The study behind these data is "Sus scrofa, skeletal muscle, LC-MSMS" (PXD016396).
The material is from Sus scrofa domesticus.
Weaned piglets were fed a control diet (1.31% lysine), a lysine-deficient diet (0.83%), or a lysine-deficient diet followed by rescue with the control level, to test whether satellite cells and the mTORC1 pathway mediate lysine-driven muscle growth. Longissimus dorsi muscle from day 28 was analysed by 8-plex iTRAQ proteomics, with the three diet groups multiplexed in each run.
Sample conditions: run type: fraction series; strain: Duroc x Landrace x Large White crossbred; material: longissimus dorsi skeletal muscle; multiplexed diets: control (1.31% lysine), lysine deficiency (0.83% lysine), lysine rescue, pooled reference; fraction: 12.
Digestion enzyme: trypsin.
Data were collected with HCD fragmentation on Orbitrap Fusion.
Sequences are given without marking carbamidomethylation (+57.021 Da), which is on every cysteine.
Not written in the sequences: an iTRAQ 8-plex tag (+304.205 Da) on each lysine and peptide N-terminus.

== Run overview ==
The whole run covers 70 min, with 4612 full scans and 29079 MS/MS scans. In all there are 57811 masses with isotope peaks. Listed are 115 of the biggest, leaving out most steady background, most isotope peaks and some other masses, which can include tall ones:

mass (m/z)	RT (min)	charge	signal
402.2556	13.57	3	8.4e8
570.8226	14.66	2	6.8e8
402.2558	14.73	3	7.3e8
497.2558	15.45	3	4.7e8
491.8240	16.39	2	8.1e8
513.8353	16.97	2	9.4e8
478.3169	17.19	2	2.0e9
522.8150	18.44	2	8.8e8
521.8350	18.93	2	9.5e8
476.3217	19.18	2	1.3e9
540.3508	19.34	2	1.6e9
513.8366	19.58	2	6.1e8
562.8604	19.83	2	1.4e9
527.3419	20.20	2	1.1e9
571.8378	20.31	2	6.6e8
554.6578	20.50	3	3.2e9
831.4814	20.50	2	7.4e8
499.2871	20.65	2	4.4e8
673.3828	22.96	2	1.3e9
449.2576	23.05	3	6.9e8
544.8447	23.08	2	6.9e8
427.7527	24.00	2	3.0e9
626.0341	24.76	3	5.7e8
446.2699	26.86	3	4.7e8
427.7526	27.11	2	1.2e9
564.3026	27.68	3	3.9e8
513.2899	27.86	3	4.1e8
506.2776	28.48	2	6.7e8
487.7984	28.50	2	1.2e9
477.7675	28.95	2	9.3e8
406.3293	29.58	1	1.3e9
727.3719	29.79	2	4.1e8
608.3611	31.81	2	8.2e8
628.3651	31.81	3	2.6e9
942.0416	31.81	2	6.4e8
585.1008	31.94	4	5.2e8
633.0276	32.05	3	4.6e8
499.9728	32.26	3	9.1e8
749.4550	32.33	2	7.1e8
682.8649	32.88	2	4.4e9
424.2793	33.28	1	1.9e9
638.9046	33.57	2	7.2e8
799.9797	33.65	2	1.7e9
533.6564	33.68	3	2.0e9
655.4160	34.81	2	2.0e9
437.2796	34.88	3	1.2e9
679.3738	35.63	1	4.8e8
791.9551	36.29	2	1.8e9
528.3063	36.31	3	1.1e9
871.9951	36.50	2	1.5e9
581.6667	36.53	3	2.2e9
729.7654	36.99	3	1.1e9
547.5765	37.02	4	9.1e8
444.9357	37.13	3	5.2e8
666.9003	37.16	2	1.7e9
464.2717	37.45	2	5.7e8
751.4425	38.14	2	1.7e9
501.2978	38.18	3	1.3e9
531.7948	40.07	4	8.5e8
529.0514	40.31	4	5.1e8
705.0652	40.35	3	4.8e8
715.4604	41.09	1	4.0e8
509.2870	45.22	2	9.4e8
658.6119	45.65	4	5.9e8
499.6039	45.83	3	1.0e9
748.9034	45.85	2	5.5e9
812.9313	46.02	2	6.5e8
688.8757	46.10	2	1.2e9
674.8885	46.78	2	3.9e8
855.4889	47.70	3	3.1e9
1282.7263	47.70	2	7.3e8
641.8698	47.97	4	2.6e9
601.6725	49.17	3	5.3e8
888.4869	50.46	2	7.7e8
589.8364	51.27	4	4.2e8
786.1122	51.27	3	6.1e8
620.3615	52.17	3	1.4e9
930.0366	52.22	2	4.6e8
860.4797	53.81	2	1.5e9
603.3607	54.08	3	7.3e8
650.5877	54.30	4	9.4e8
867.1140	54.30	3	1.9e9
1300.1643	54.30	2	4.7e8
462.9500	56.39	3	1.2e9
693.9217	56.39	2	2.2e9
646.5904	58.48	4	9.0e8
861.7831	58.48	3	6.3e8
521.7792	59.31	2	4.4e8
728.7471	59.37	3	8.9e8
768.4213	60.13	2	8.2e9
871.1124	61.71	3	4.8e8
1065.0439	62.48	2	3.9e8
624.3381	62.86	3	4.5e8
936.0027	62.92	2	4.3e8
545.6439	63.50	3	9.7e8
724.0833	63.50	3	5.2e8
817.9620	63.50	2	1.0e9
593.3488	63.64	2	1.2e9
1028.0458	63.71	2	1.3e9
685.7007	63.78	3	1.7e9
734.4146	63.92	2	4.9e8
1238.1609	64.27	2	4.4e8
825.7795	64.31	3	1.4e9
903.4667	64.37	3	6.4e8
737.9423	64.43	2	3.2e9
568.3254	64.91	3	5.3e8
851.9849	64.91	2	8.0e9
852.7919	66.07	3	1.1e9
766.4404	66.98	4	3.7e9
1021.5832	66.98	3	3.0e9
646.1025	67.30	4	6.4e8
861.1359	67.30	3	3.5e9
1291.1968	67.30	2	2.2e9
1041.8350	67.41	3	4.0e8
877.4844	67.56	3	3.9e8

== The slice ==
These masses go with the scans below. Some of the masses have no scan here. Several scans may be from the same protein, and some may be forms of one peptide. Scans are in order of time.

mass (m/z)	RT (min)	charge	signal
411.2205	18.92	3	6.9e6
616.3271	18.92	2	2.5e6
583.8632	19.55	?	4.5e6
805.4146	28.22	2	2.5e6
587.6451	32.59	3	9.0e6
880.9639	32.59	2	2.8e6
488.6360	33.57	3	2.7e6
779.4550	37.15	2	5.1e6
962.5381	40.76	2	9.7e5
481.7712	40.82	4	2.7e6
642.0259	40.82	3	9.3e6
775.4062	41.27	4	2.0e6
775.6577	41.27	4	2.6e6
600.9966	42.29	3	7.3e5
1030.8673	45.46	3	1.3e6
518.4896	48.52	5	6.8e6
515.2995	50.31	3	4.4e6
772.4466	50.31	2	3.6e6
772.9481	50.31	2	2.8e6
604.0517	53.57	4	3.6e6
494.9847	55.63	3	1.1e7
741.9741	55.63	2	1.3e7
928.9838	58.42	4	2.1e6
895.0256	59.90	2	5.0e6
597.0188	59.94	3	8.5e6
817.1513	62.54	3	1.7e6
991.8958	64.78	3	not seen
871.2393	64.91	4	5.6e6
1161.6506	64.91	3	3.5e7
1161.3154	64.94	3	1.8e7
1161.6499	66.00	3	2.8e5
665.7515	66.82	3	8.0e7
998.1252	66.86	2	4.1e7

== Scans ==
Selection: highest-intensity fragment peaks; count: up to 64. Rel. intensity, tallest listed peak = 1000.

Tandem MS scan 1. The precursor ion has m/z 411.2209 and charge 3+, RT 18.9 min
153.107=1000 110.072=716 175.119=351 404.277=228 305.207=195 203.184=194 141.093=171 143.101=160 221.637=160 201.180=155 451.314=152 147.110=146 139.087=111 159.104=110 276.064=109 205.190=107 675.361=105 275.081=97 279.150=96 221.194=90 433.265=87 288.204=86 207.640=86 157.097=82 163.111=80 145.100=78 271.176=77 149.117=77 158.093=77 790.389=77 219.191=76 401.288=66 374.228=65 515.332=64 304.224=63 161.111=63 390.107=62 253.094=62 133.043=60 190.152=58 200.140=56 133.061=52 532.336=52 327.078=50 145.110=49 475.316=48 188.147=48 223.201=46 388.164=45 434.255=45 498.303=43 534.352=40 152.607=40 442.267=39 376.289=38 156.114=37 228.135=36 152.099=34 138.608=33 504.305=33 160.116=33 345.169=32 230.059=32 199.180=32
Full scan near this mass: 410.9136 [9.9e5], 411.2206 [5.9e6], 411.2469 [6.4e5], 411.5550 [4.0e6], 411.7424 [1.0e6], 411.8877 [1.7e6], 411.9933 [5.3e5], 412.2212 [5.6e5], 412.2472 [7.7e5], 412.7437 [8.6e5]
Putative peptide: HCDNLLR
How sure: 95%
Ions assigned:
immonium H	110.072
immonium C(cam)	133.043
y1-NH3	158.093
y1	175.119
b1++	221.637
y2-NH3	271.176
y2	288.204
int. CDN	390.107
y3	401.288
y4-NH3	498.303
y4	515.332
y6	790.389

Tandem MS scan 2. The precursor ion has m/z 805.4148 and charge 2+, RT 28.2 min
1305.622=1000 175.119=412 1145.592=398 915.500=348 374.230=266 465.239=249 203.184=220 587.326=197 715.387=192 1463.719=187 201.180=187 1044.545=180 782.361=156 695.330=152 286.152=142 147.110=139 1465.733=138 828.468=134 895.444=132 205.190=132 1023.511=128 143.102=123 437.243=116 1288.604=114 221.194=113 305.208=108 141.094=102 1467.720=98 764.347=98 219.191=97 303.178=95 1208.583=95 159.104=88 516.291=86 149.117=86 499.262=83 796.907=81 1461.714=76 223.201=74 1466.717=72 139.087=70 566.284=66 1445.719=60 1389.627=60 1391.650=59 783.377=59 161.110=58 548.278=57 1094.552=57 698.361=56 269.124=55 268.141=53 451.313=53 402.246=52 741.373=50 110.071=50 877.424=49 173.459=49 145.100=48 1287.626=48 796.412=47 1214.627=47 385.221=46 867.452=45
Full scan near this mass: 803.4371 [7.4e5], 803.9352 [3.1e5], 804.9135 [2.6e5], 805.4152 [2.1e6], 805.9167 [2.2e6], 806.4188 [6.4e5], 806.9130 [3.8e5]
Putative peptide: CTESLQANVQR
How sure: 99%
Ions assigned:
y1	175.119
y2-NH3	286.152
y2	303.178
y3-NH3	385.221
y3	402.246
a1	437.243
b1	465.239
y4-NH3	499.262
y4	516.291
b2-H2O	548.278
b2	566.284
y5	587.326
b3	695.330
y6-NH3	698.361
y6	715.387
b4-H2O	764.347
b4	782.361
precursor-H2O++	796.412
precursor-NH3++	796.907
y7	828.468
a5	867.452
b5-H2O	877.424
b5	895.444
y8	915.500
b6	1023.511
y9	1044.545
b7	1094.552
y10	1145.592
b8	1208.583

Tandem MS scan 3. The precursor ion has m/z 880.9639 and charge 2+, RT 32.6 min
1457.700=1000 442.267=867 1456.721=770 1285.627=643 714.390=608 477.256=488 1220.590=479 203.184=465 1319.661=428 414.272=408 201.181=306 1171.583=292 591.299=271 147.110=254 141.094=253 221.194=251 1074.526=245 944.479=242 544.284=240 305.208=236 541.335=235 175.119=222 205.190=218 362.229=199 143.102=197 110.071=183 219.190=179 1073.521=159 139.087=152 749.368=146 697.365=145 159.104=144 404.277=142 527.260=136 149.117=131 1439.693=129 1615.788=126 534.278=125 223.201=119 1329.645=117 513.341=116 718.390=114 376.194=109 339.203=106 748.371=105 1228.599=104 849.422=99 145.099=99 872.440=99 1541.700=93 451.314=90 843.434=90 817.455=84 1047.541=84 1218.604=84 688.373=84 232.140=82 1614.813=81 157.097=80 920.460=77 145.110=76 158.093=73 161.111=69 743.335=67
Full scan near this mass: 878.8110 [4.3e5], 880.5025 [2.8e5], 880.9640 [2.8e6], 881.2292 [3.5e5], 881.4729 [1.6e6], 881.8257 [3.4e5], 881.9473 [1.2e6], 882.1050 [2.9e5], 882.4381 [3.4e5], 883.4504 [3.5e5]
Putative peptide: HVFETEPLQGSGR
How sure: 99%
Ions assigned:
immonium H	110.071
y1-NH3	158.093
y1	175.119
y2	232.140
int. PLQ	339.203
y4	376.194
a1	414.272
b1	442.267
a2	513.341
b2	541.335
y7-NH3	697.365
y7	714.390
b4	817.455
y8	843.434
y9	944.479
b6	1047.541
y10	1073.521
y11	1220.590
y12	1319.661

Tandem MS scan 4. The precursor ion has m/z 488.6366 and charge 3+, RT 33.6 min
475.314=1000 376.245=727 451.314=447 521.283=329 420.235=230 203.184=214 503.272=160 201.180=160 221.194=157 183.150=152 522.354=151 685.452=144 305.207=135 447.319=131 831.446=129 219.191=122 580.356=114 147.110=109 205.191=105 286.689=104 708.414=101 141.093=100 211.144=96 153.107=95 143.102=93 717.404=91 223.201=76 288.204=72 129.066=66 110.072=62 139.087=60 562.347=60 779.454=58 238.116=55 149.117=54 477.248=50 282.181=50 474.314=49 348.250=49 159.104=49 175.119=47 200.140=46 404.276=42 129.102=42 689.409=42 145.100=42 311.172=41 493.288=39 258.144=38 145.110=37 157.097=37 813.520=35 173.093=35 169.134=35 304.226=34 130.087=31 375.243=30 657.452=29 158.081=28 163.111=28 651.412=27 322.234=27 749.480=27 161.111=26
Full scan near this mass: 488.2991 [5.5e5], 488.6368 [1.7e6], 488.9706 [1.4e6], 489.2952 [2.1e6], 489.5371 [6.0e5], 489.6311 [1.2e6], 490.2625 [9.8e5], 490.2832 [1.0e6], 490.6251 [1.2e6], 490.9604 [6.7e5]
Putative peptide: AVPLAGAEK
How sure: 99%
Ions assigned:
int. AG	129.066
int. PL-CO	183.150
int. PL	211.144
int. PLA	282.181
a1	348.250
b1	376.245
a2	447.319
y1	451.314
b2	475.314
y2-H2O	562.347
y2	580.356
a4	657.452
b4	685.452
y4	708.414
y5	779.454
b6	813.520

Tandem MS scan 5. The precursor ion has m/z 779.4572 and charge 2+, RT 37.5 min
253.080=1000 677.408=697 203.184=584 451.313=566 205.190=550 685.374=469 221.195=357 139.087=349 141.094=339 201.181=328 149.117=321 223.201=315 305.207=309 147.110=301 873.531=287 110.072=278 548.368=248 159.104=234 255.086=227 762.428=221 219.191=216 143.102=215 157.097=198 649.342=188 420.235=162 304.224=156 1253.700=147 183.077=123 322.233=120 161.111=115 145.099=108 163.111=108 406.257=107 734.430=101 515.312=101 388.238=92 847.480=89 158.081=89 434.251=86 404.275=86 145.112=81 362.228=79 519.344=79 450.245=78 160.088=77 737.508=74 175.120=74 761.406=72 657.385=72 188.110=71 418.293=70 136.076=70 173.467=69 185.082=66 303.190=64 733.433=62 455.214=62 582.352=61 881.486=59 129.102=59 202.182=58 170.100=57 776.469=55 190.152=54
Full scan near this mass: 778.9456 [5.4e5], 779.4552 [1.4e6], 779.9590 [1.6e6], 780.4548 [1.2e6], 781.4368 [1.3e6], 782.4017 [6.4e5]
Putative peptide: TLVDNYPK
How sure: 85%
Ions assigned:
immonium Y	136.076
b1	406.257
y1	451.313
b2	519.344
y2	548.368
b4	733.433
b5	847.480

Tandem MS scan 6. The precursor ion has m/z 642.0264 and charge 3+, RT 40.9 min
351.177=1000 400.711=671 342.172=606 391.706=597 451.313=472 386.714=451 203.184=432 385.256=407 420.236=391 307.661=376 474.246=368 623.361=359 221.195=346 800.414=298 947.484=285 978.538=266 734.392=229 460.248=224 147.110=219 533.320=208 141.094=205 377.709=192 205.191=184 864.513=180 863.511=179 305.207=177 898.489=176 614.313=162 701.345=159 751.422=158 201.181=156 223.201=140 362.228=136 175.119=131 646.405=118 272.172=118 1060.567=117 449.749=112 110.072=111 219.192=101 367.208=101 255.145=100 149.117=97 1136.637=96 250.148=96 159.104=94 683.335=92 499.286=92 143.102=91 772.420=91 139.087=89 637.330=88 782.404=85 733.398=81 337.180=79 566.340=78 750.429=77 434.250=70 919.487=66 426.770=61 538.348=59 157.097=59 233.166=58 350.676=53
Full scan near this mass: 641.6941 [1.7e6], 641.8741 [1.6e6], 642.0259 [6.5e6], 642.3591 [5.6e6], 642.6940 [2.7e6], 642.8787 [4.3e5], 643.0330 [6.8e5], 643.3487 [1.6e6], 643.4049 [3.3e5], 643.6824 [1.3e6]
Putative peptide: GHDSVFLIQGDK
How sure: 99%
Ions assigned:
immonium H	110.072
b2++	250.148
b3++	307.661
b4-H2O++	342.172
b4++	351.177
b1	362.228
y4-H2O++	367.208
b5-H2O++	391.706
b5++	400.711
y1	451.313
b6++	474.246
b2	499.286
y2	566.340
b3	614.313
y3	623.361
b4-H2O	683.335
b4	701.345
y4-H2O	733.398
y4-NH3	734.392
y4	751.422
a5	772.420
b5-H2O	782.404
b5	800.414
y5	864.513
a6	919.487
b6	947.484
b7	1060.567

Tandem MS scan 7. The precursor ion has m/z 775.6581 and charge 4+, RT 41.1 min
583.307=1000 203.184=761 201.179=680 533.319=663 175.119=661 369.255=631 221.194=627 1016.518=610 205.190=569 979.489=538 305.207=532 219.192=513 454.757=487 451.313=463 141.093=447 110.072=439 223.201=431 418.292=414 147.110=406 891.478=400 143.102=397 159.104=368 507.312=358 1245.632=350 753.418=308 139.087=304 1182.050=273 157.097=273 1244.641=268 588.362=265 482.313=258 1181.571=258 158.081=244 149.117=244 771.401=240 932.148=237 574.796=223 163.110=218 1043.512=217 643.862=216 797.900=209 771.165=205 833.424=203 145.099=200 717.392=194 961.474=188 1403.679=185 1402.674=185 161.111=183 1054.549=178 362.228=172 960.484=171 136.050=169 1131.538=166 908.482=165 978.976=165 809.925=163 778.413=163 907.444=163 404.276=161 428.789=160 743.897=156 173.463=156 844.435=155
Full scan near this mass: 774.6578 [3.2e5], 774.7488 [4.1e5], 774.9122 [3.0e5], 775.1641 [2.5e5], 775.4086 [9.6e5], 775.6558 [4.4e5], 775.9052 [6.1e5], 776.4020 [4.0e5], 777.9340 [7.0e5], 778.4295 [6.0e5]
Putative peptide: KFEEGSFANSIDQEPARPQPSR as its M+1 isotope
How sure: 90%
Ions assigned:
y1	175.119
b1++	369.255
y8++	454.757
b3++	507.312
y10-NH3++	574.796
y10++	583.307
b6++	643.862
b7++	717.392
b8-H2O++	743.897
precursor-NH3++++	771.165
y14++	797.900
b9++	809.925
y15++	833.424
b10-H2O++	844.435
y8-NH3	891.478
y18++	978.976
y19++	1043.512
y21++	1181.571

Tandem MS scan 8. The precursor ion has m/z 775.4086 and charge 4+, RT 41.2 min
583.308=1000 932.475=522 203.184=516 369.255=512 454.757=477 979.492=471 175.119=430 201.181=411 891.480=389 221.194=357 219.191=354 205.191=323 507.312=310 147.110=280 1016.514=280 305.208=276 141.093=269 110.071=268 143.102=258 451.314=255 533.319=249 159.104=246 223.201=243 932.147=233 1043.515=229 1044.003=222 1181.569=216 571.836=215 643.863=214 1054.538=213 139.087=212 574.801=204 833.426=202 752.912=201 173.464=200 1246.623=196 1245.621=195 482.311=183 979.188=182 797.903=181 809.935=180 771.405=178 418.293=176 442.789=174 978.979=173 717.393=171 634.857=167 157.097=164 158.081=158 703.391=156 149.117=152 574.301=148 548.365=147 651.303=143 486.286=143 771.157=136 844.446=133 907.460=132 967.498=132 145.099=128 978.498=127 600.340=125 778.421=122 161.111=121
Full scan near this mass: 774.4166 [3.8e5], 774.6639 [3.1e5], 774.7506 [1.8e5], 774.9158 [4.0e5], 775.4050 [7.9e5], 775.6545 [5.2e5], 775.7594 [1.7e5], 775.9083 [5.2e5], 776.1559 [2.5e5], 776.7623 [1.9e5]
Putative peptide: KFEEGSFANSIDQEPARPQPSR
How sure: 99%
Ions assigned:
y1	175.119
b1++	369.255
b2++	442.789
y8++	454.757
b3++	507.312
b4++	571.836
y10-H2O++	574.301
y10-NH3++	574.801
y10++	583.308
b5++	600.340
b6-H2O++	634.857
b6++	643.863
b7++	717.393
b8++	752.912
precursor-NH3++++	771.157
precursor-NH3++++ iso1	771.405
y14++	797.903
b9++	809.935
y15++	833.426
b10-H2O++	844.446
y8-NH3	891.480
b12++	967.498
y18++	978.979
y19++	1043.515
y21++	1181.569

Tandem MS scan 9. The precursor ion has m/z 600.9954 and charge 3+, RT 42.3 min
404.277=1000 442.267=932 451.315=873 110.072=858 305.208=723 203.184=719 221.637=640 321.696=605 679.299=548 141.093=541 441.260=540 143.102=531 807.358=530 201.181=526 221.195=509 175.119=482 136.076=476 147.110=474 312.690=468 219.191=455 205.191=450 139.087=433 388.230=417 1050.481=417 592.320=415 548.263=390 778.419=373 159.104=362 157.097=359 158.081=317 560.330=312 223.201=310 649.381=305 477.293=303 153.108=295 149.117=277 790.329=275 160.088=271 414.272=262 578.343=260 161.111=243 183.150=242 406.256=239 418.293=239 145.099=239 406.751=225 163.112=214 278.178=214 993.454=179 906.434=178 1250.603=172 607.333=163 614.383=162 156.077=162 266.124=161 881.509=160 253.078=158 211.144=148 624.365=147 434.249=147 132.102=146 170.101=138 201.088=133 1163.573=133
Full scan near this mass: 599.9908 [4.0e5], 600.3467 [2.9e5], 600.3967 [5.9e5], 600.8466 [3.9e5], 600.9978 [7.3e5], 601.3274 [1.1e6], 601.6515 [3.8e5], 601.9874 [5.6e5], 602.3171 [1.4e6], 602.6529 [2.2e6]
Putative peptide: TATAEAQSLHQQVL
How sure: 60%
Ions assigned:
immonium H	110.072
y1	132.102
b1	406.256
b2	477.293
b3-H2O	560.330
b3	578.343
b4	649.381
b5	778.419

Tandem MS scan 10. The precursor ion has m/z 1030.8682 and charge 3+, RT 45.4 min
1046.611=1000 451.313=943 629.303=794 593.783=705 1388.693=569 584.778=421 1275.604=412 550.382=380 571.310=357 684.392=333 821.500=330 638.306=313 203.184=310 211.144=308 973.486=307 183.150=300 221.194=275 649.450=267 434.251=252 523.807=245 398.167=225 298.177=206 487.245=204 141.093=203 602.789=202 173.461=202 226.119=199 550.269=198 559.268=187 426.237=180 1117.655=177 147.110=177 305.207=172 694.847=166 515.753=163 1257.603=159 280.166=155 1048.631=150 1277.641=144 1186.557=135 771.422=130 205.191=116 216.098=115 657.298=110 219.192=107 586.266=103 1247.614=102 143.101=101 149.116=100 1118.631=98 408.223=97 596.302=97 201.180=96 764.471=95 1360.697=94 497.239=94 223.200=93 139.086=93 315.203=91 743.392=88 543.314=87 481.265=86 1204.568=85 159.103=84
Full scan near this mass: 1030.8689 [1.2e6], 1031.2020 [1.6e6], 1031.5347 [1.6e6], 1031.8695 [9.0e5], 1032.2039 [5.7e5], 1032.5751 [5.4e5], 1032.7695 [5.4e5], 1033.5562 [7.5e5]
Putative peptide: EHLSSDGSSALPLSQCAPQGDVVK
How sure: 99%
Ions assigned:
int. LP-CO	183.150
int. LP	211.144
int. SQ	216.098
int. PQ	226.119
int. PQGD	398.167
b1	434.251
y1	451.313
b6++	487.245
b7++	515.753
y7++	523.807
a2	543.314
b8-H2O++	550.269
y2	550.382
b8++	559.268
b2	571.310
b9-H2O++	593.783
int. PQGDVV	596.302
b9++	602.789
b10-H2O++	629.303
b10++	638.306
y3	649.450
int. PLSQCA	657.298
b3	684.392
b11++	694.847
y4	764.471
b4	771.422
y5	821.500
b6	973.486
y7	1046.611
y8	1117.655
b9-H2O	1186.557
b9	1204.568
a10	1247.614
b10-H2O	1257.603
b10	1275.604
a11	1360.697
b11	1388.693

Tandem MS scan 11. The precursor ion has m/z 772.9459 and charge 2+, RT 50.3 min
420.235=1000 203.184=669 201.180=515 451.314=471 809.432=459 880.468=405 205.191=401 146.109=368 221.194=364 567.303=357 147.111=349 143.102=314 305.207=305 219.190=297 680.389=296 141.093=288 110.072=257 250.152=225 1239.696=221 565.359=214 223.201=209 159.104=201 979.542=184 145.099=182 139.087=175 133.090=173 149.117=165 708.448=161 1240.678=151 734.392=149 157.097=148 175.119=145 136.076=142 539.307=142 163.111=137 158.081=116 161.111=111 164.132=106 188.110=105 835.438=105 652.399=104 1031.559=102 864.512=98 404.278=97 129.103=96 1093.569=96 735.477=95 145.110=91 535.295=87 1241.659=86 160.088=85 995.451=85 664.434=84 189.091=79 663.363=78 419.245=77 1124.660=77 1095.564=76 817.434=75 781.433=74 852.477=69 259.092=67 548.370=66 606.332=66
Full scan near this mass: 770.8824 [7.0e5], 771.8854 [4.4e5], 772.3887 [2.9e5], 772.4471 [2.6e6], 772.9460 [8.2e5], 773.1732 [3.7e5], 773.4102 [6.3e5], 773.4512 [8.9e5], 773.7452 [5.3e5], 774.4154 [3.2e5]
Putative peptide: DFLEAVNK as its M+1 isotope
How sure: 99%
Ions assigned:
b1	420.235
y1	451.314
a2	539.307
y2	565.359
b2	567.303
a3	652.399
y3	664.434
b3	680.389
y4	735.477
a4	781.433
b4	809.432
a5	852.477
y5	864.512
b5	880.468
b6	979.542
b7	1093.569
y7	1124.660

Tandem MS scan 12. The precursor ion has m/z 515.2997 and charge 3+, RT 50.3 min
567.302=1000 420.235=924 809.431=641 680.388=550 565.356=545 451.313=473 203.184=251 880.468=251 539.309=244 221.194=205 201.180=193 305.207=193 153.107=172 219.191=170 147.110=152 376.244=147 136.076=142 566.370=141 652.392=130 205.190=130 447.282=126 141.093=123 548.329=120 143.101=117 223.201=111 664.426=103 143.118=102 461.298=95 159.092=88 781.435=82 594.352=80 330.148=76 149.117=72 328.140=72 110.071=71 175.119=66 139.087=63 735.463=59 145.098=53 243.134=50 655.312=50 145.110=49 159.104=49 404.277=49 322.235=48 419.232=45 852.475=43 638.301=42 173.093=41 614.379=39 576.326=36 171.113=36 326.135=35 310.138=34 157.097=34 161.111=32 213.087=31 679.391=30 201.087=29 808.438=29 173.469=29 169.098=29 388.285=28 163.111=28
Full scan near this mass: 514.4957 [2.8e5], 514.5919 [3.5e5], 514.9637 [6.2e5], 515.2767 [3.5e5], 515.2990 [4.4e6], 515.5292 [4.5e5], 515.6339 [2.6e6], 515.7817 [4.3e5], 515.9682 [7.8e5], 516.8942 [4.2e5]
Putative peptide: DFLEAVNK
How sure: 99%
Ions assigned:
int. AV-CO	143.118
int. AV	171.113
int. EA-CO	173.093
int. EA	201.087
int. LE	243.134
b1	420.235
y1	451.313
a2	539.309
y2-NH3	548.329
y2	565.356
b2	567.302
a3	652.392
y3	664.426
b3	680.388
y4	735.463
a4	781.435
b4	809.431
a5	852.475
b5	880.468

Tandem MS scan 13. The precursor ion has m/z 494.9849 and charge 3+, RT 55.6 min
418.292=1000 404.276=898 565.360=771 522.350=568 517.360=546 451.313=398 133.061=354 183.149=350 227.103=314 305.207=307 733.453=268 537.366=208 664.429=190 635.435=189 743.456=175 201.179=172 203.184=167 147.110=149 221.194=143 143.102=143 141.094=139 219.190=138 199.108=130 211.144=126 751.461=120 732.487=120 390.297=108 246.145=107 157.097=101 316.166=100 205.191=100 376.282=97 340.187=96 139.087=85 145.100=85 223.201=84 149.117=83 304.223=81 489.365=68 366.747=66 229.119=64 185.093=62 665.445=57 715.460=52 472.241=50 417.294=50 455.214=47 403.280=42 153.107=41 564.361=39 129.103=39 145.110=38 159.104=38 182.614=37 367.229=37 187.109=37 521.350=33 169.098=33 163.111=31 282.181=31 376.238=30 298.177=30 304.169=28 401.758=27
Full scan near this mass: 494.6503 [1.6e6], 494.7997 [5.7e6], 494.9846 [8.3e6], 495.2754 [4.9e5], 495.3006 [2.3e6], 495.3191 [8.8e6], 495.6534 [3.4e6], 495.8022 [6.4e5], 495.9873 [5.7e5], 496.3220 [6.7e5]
Putative peptide: LFVSPLAK
How sure: 99%
Ions assigned:
int. PLA	282.181
int. SPL	298.177
y4++	366.747
a1	390.297
b1	418.292
y1	451.313
y2	522.350
a2	537.366
b2	565.360
y3	635.435
b3	664.429
y4-NH3	715.460
y4	732.487
b4-H2O	733.453
b4	751.461

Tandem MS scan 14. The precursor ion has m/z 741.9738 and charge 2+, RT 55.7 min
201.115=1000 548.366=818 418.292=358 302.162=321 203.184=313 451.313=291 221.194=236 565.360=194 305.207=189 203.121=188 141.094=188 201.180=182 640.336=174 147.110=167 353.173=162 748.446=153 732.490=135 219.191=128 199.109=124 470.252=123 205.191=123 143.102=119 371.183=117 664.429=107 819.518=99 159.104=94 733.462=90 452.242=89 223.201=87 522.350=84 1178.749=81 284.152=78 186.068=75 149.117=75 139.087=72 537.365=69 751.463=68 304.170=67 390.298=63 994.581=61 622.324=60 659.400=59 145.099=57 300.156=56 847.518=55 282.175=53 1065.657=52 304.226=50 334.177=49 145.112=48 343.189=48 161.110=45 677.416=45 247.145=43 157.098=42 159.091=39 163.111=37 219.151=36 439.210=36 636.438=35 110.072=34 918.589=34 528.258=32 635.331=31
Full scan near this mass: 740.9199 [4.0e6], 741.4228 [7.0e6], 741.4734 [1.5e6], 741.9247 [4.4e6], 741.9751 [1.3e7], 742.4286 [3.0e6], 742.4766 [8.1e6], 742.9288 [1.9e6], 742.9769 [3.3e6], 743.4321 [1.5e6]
Same neutral mass as scan 13, in a different charge state and at about the same time. Shared peaks include that scan's b1, b2, b3, b4, y1, y2 and y4.
Putative peptide: LFVSPLAK
How sure: 99%
Ions assigned:
a1	390.298
b1	418.292
y1	451.313
y2	522.350
a2	537.365
b2	565.360
a3	636.438
b3	664.429
y4	732.490
precursor-NH3++	733.462
b4	751.463
y5	819.518
y6	918.589
y7	1065.657

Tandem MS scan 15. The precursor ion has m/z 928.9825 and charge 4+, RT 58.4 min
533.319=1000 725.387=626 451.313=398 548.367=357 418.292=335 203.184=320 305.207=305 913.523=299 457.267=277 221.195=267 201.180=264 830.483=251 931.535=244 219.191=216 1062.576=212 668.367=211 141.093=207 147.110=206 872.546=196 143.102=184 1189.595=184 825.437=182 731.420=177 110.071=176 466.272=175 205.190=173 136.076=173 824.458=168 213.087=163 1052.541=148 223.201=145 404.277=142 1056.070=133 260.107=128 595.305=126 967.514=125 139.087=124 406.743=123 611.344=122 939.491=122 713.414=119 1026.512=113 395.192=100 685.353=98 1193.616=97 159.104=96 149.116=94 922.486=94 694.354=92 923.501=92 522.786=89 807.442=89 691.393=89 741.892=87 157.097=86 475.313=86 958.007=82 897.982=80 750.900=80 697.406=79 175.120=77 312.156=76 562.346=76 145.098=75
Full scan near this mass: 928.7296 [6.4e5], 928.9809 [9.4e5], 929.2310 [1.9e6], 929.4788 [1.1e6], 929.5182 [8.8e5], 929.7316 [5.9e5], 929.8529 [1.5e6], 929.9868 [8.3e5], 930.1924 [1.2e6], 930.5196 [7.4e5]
Putative peptide: IDPTVTMMQVEEKPDVTYSDVGGCK as its M+1 isotope
How sure: 99%
Ions assigned:
immonium Y	136.076
int. VG	157.097
int. DP	213.087
int. MQ	260.107
int. PDV	312.156
b1	418.292
y1	451.313
b2	533.319
int. EK	562.346
y2	611.344
y3	668.367
int. EEK	691.393
b4-H2O	713.414
y4	725.387
b4	731.420
y5-NH3	807.442
y5	824.458
b5	830.483
b6-H2O	913.523
b6	931.535
y6	939.491
y7	1026.512
b13++	1056.070
b7	1062.576
b8	1193.616

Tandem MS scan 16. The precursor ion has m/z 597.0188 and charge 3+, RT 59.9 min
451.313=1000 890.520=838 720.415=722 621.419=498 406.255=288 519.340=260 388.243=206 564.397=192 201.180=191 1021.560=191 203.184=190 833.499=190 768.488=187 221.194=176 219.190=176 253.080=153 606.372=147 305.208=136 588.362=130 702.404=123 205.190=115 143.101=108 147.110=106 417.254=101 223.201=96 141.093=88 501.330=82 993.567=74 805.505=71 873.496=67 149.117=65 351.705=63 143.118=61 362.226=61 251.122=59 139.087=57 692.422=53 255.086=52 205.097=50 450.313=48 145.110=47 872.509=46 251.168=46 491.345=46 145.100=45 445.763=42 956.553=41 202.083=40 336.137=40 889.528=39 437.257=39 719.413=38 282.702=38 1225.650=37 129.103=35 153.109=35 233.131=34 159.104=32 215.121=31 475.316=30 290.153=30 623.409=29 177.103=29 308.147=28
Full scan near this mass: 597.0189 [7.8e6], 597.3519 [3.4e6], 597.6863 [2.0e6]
Putative peptide: TISNLGMFGIK
How sure: 99%
Ions assigned:
int. FG-CO	177.103
int. SN	202.083
int. FG	205.097
y2++	282.702
whole tag	305.208
int. GMF	336.137
b1	406.255
y1	451.313
a2	491.345
b2-H2O	501.330
b2	519.340
y2	564.397
b3-H2O	588.362
b3	606.372
y3	621.419
a4	692.422
b4-H2O	702.404
b4	720.415
y4	768.488
a5	805.505
b5	833.499
b6-H2O	872.509
b6-NH3	873.496
b6	890.520
y6	956.553
a7	993.567
b7	1021.560
b9	1225.650

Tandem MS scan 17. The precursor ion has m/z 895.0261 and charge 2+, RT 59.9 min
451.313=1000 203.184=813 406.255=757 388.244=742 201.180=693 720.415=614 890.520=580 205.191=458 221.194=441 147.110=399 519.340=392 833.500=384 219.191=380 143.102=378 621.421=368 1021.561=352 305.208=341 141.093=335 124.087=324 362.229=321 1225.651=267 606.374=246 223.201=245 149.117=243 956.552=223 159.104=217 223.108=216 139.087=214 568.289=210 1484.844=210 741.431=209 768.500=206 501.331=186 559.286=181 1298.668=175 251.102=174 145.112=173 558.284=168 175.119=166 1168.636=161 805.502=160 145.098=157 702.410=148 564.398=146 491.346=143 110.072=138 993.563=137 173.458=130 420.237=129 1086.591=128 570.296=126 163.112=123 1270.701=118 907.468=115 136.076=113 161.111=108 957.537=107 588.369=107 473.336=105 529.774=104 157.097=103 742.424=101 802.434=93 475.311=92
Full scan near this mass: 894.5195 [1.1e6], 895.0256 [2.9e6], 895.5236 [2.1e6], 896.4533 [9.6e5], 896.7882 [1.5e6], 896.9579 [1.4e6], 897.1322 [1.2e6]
The same neutral mass as scan 16, at another charge and at about the same time. The peaks in common include scan 16's b6, b7, b9, y1, y2, y3, y4 and y6.
Putative peptide: TISNLGMFGIK
How sure: 99%
Ions assigned:
b1	406.255
y1	451.313
a2	491.346
b2-H2O	501.331
b2	519.340
y2	564.398
b3-H2O	588.369
b3	606.374
y3	621.421
b4-H2O	702.410
b4	720.415
y4	768.500
a5	805.502
b5	833.500
b6	890.520
y6	956.552
a7	993.563
b7	1021.561
b8	1168.636
b9	1225.651
y9	1270.701

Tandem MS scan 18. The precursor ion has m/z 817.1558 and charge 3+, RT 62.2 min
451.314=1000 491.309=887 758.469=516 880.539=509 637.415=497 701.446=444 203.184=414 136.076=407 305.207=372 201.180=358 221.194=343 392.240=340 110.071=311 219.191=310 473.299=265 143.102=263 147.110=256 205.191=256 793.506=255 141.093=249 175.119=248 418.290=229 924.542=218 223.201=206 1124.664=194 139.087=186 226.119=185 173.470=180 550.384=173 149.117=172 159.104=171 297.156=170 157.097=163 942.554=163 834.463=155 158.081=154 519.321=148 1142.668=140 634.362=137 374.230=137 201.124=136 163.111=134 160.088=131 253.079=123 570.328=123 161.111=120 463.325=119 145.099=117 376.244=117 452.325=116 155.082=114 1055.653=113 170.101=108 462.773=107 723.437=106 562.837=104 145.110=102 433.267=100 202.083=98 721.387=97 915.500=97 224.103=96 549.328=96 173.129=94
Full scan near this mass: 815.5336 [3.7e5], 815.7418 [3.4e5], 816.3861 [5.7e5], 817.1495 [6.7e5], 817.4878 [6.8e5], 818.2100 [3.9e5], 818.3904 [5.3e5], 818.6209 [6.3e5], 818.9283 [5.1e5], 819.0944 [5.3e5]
Putative peptide: SVPLGPSLSLSNISGVSVK
How sure: 99%
Ions assigned:
int. GP	155.082
int. GV	157.097
int. SL-CO	173.129
int. SL	201.124
int. SN	202.083
b1	392.240
y1	451.314
b2-H2O	473.299
b2	491.309
y2	550.384
y3	637.415
b4	701.446
b5	758.469
y5	793.506
y6	880.539
b7-H2O	924.542
b7	942.554
b9-H2O	1124.664
b9	1142.668

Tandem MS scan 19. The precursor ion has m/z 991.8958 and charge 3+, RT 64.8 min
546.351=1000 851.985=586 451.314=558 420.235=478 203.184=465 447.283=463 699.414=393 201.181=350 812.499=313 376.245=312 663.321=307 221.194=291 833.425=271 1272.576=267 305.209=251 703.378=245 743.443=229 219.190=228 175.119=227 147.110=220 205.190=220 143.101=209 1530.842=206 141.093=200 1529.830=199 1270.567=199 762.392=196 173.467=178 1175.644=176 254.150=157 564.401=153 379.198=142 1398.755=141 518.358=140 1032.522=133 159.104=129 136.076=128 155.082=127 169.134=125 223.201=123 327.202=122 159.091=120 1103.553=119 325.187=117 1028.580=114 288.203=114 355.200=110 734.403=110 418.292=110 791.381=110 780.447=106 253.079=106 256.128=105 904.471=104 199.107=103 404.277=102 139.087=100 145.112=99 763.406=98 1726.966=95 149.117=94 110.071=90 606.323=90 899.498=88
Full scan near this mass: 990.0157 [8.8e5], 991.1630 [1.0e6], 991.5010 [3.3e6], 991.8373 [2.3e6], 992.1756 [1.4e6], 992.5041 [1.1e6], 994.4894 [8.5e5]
Putative peptide: AAVPPPSPGVAPVPTGVFTDIPISNIR
How sure: 90%
Ions assigned:
y1	175.119
int. PGV	254.150
int. PTG	256.128
y2	288.203
int. PGVA	325.187
int. VPTG	355.200
b1	376.245
int. PPPS	379.198
b2	447.283
a3	518.358
b3	546.351
y6	699.414
y7	812.499
y9	1028.580
y10	1175.644
y14	1529.830
y14 iso1	1530.842

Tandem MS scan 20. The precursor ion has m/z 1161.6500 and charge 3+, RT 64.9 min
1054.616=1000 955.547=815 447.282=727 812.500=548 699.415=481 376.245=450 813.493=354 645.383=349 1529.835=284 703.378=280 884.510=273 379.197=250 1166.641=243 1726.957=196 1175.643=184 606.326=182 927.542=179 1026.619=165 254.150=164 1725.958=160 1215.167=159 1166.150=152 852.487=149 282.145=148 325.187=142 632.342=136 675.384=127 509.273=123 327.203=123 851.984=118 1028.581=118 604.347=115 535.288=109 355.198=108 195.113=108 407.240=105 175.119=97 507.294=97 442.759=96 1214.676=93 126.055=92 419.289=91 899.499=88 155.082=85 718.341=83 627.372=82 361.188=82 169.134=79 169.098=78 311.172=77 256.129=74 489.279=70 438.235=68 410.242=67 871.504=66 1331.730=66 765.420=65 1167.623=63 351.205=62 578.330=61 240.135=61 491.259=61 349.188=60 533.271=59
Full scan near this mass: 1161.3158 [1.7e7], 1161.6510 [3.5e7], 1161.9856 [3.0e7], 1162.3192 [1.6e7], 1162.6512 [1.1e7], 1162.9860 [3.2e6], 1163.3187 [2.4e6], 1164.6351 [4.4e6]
Putative peptide: AAPTPAAAVPPPSPGVAPVPTGVFTDIPISNIR as its M+1 isotope
How sure: 99%
Ions assigned:
int. PG	155.082
int. AP	169.098
y1	175.119
int. PP	195.113
int. PAA	240.135
int. PGV	254.150
int. PTG	256.129
int. PPS	282.145
int. PAAA	311.172
int. PGVA	325.187
int. VPTG	355.198
b1	376.245
int. PPPS	379.197
int. PAAAV	410.242
a2	419.289
int. PTPAA	438.235
b2	447.282
y4	489.279
int. PAAAVP	507.294
int. PTPAAA	509.273
int. PPPSPG	533.271
int. PPSPGV	535.288
b4-H2O	627.372
b4	645.383
y6	699.415
y14++	765.420
y7	812.500
b6	813.493
b7	884.510
y8	927.542
b8	955.547
a9	1026.619
y9	1028.581
b9	1054.616
y23++	1166.150
y10	1175.643
y24++	1214.676
y12	1331.730
b14	1529.835
y16	1725.958
y16 iso1	1726.957

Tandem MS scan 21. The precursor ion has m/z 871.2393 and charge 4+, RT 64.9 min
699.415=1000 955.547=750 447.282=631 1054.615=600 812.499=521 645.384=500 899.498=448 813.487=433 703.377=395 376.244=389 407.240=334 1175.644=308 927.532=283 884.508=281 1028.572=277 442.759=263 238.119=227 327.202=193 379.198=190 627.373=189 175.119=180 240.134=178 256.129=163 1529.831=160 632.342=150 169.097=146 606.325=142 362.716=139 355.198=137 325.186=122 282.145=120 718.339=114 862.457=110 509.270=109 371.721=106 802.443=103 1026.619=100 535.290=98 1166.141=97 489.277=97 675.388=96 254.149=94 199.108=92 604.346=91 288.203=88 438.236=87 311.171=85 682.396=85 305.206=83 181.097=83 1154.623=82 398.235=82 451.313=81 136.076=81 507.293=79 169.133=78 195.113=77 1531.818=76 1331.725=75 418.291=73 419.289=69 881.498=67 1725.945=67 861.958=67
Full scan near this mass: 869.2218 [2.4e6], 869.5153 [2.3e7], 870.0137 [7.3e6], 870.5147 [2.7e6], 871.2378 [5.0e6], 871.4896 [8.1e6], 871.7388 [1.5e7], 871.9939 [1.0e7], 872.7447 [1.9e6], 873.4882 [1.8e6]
Compared with scan 19, the neutral mass is about 508.26 Da heavier. The peaks in common include that scan's b2, y1, y2, y6, y7, y9, y10 and y14. Moved by the same mass: that scan's b3 to 1054.615 (b9 here).
Putative peptide: AAPTPAAAVPPPSPGVAPVPTGVFTDIPISNIR
How sure: 99%
Ions assigned:
int. AP	169.097
y1	175.119
int. PT-H2O	181.097
int. PP	195.113
int. PT	199.108
int. PTG-H2O	238.119
int. PAA	240.134
int. PGV	254.149
int. PTG	256.129
int. PPS	282.145
y2	288.203
int. PAAA	311.171
int. PGVA	325.186
int. VPTG	355.198
b1	376.244
int. PPPS	379.198
y7-NH3++	398.235
a2	419.289
int. PTPAA	438.236
b2	447.282
y4	489.277
int. PAAAVP	507.293
int. PTPAAA	509.270
int. PPSPGV	535.290
b4-H2O	627.373
b4	645.384
y6-NH3	682.396
y6	699.415
y7	812.499
b6	813.487
b7	884.508
y8	927.532
b8	955.547
a9	1026.619
y9	1028.572
b9	1054.615
y23++	1166.141
y10	1175.644
y12	1331.725
y14	1529.831
y16	1725.945

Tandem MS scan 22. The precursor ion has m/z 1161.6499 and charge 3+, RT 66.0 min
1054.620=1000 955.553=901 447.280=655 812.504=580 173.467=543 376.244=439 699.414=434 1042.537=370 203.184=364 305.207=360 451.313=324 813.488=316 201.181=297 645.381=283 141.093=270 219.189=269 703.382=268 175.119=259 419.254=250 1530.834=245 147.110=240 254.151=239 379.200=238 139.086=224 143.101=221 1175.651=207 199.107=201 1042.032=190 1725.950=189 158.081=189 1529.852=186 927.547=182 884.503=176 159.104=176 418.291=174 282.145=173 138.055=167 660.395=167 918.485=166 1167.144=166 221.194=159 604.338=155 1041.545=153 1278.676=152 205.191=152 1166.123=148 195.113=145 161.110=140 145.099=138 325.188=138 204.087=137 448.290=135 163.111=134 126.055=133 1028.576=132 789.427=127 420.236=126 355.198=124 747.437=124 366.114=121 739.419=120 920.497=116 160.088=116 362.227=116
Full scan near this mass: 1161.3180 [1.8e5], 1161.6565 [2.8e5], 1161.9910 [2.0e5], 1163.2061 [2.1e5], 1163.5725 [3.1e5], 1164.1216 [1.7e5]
Putative peptide: AAPTPAAAVPPPSPGVAPVPTGVFTDIPISNIR as its M+1 isotope
How sure: 90%
Ions assigned:
y1	175.119
int. PGV	254.151
int. PPS	282.145
int. PGVA	325.188
int. VPTG	355.198
b1	376.244
int. PPPS	379.200
b2	447.280
b4	645.381
y6	699.414
y7	812.504
b6	813.488
b7	884.503
b8	955.553
y9	1028.576
b9	1054.620
y23++	1166.123
y10	1175.651
b14	1529.852
y16	1725.950

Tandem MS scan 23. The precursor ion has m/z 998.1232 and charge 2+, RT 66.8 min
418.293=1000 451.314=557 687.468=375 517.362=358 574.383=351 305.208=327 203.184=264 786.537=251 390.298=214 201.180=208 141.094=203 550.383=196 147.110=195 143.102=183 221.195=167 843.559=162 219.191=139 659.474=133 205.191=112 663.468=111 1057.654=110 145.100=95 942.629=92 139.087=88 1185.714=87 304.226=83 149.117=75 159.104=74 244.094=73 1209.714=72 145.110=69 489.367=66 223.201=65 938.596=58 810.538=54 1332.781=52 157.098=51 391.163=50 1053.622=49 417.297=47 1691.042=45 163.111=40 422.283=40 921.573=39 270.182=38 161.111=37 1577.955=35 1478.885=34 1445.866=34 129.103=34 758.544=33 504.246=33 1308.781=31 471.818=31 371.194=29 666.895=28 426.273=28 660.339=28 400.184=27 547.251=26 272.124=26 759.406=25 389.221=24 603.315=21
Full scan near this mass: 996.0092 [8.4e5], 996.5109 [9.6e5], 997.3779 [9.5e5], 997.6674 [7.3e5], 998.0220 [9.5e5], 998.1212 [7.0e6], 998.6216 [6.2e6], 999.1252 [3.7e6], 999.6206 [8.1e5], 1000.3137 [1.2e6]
Putative peptide: IVGLVGVDQFLVK
How sure: 99%
Ions assigned:
int. VG-CO	129.103
int. VG	157.098
int. DQ	244.094
int. VGL	270.182
int. GVD	272.124
int. VGVD	371.194
int. QFL	389.221
a1	390.298
int. DQF	391.163
int. GVDQ	400.184
b1	418.293
y1	451.314
a2	489.367
int. DQFL	504.246
b2	517.362
y2	550.383
b3	574.383
a4	659.474
y3	663.468
b4	687.468
a5	758.544
b5	786.537
y4	810.538
b6	843.559
y5-NH3	921.573
y5	938.596
b7	942.629
y6	1053.622
b8	1057.654
b9	1185.714
y8	1209.714
y9	1308.781
b10	1332.781
b11	1445.866
y11	1478.885
y12	1577.955

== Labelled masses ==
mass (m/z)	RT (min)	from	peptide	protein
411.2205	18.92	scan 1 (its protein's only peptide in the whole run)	HCDNLLR	Acylglycerol kinase, mitochondrial (A0A4X1V2B5) (rests on one peptide)
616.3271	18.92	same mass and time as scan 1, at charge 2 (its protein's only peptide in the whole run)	HCDNLLR	Acylglycerol kinase, mitochondrial (A0A4X1V2B5) (rests on one peptide)
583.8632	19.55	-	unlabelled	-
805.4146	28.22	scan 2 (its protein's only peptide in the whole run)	CTESLQANVQR	60S ribosomal protein L13 (A0A8D0RLQ4) (rests on one peptide)
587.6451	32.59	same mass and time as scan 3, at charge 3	HVFETEPLQGSGR	XIRP1
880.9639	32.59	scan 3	HVFETEPLQGSGR	XIRP1
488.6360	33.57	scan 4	AVPLAGAEK	XIRP1
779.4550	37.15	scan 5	TLVDNYPK	HPX
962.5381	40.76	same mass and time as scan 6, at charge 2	GHDSVFLIQGDK	HPX
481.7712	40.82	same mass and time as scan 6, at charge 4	GHDSVFLIQGDK	HPX
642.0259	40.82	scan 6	GHDSVFLIQGDK	HPX
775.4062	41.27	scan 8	KFEEGSFANSIDQEPARPQPSR	XIRP1
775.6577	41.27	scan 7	KFEEGSFANSIDQEPARPQPSR as its M+1 isotope	XIRP1
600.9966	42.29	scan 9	TATAEAQSLHQQVL (uncertain)	XIRP1, if the peptide is right
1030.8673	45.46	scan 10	EHLSSDGSSALPLSQCAPQGDVVK	XIRP1
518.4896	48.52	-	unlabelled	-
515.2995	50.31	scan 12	DFLEAVNK	PSMC2
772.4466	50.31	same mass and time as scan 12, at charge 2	DFLEAVNK	PSMC2
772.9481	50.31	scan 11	DFLEAVNK as its M+1 isotope	PSMC2
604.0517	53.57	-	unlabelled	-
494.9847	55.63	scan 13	LFVSPLAK	Acetyltransferase component of pyruvate dehydrogenase complex (A0A8D2A4H4)
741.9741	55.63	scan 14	LFVSPLAK	Acetyltransferase component of pyruvate dehydrogenase complex (A0A8D2A4H4)
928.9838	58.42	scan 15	IDPTVTMMQVEEKPDVTYSDVGGCK as its M+1 isotope	PSMC2
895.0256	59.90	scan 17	TISNLGMFGIK	Acetyltransferase component of pyruvate dehydrogenase complex (A0A8D2A4H4)
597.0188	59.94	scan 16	TISNLGMFGIK	Acetyltransferase component of pyruvate dehydrogenase complex (A0A8D2A4H4)
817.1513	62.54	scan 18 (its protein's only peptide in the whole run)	SVPLGPSLSLSNISGVSVK	Protein cordon-bleu isoform X1 (A0A480EDX6) (rests on one peptide)
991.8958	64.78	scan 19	AAVPPPSPGVAPVPTGVFTDIPISNIR	Acetyltransferase component of pyruvate dehydrogenase complex (A0A8D2A4H4)
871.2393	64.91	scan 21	AAPTPAAAVPPPSPGVAPVPTGVFTDIPISNIR	Acetyltransferase component of pyruvate dehydrogenase complex (A0A8D2A4H4)
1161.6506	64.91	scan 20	AAPTPAAAVPPPSPGVAPVPTGVFTDIPISNIR as its M+1 isotope	Acetyltransferase component of pyruvate dehydrogenase complex (A0A8D2A4H4)
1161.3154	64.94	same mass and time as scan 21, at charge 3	AAPTPAAAVPPPSPGVAPVPTGVFTDIPISNIR	Acetyltransferase component of pyruvate dehydrogenase complex (A0A8D2A4H4)
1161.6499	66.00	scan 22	AAPTPAAAVPPPSPGVAPVPTGVFTDIPISNIR as its M+1 isotope	Acetyltransferase component of pyruvate dehydrogenase complex (A0A8D2A4H4)
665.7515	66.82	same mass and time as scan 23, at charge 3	IVGLVGVDQFLVK	Elongation factor 2 (A0A8D1M3L4)
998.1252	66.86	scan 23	IVGLVGVDQFLVK	Elongation factor 2 (A0A8D1M3L4)

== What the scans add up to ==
- Scans 3, 4, 7, 8 and 10: 4 peptides of Xin actin binding repeat containing 1 (XIRP1, A0A8D1GT57). These scans cover residues 151-172, 438-461, 687-699 and 1027-1035 of its 1861 residues. Scan 9 may belong here too.
- Scans 5 and 6: 2 peptides of Hemopexin (HPX, A0A8D1AI27). These scans cover residues 106-117 and 329-336 of its 459 residues.
- Scans 11, 12 and 15: 2 peptides of 26S proteasome regulatory subunit 7 (PSMC2, A0A8D0VT21). These scans cover residues 157-181 and 408-415 of its 433 residues.
- Scans 13, 14, 16, 17, 19, 20, 21 and 22: 4 peptides of Acetyltransferase component of pyruvate dehydrogenase complex (A0A8D2A4H4). These scans cover residues 376-383, 418-450 and 585-595 of its 668 residues.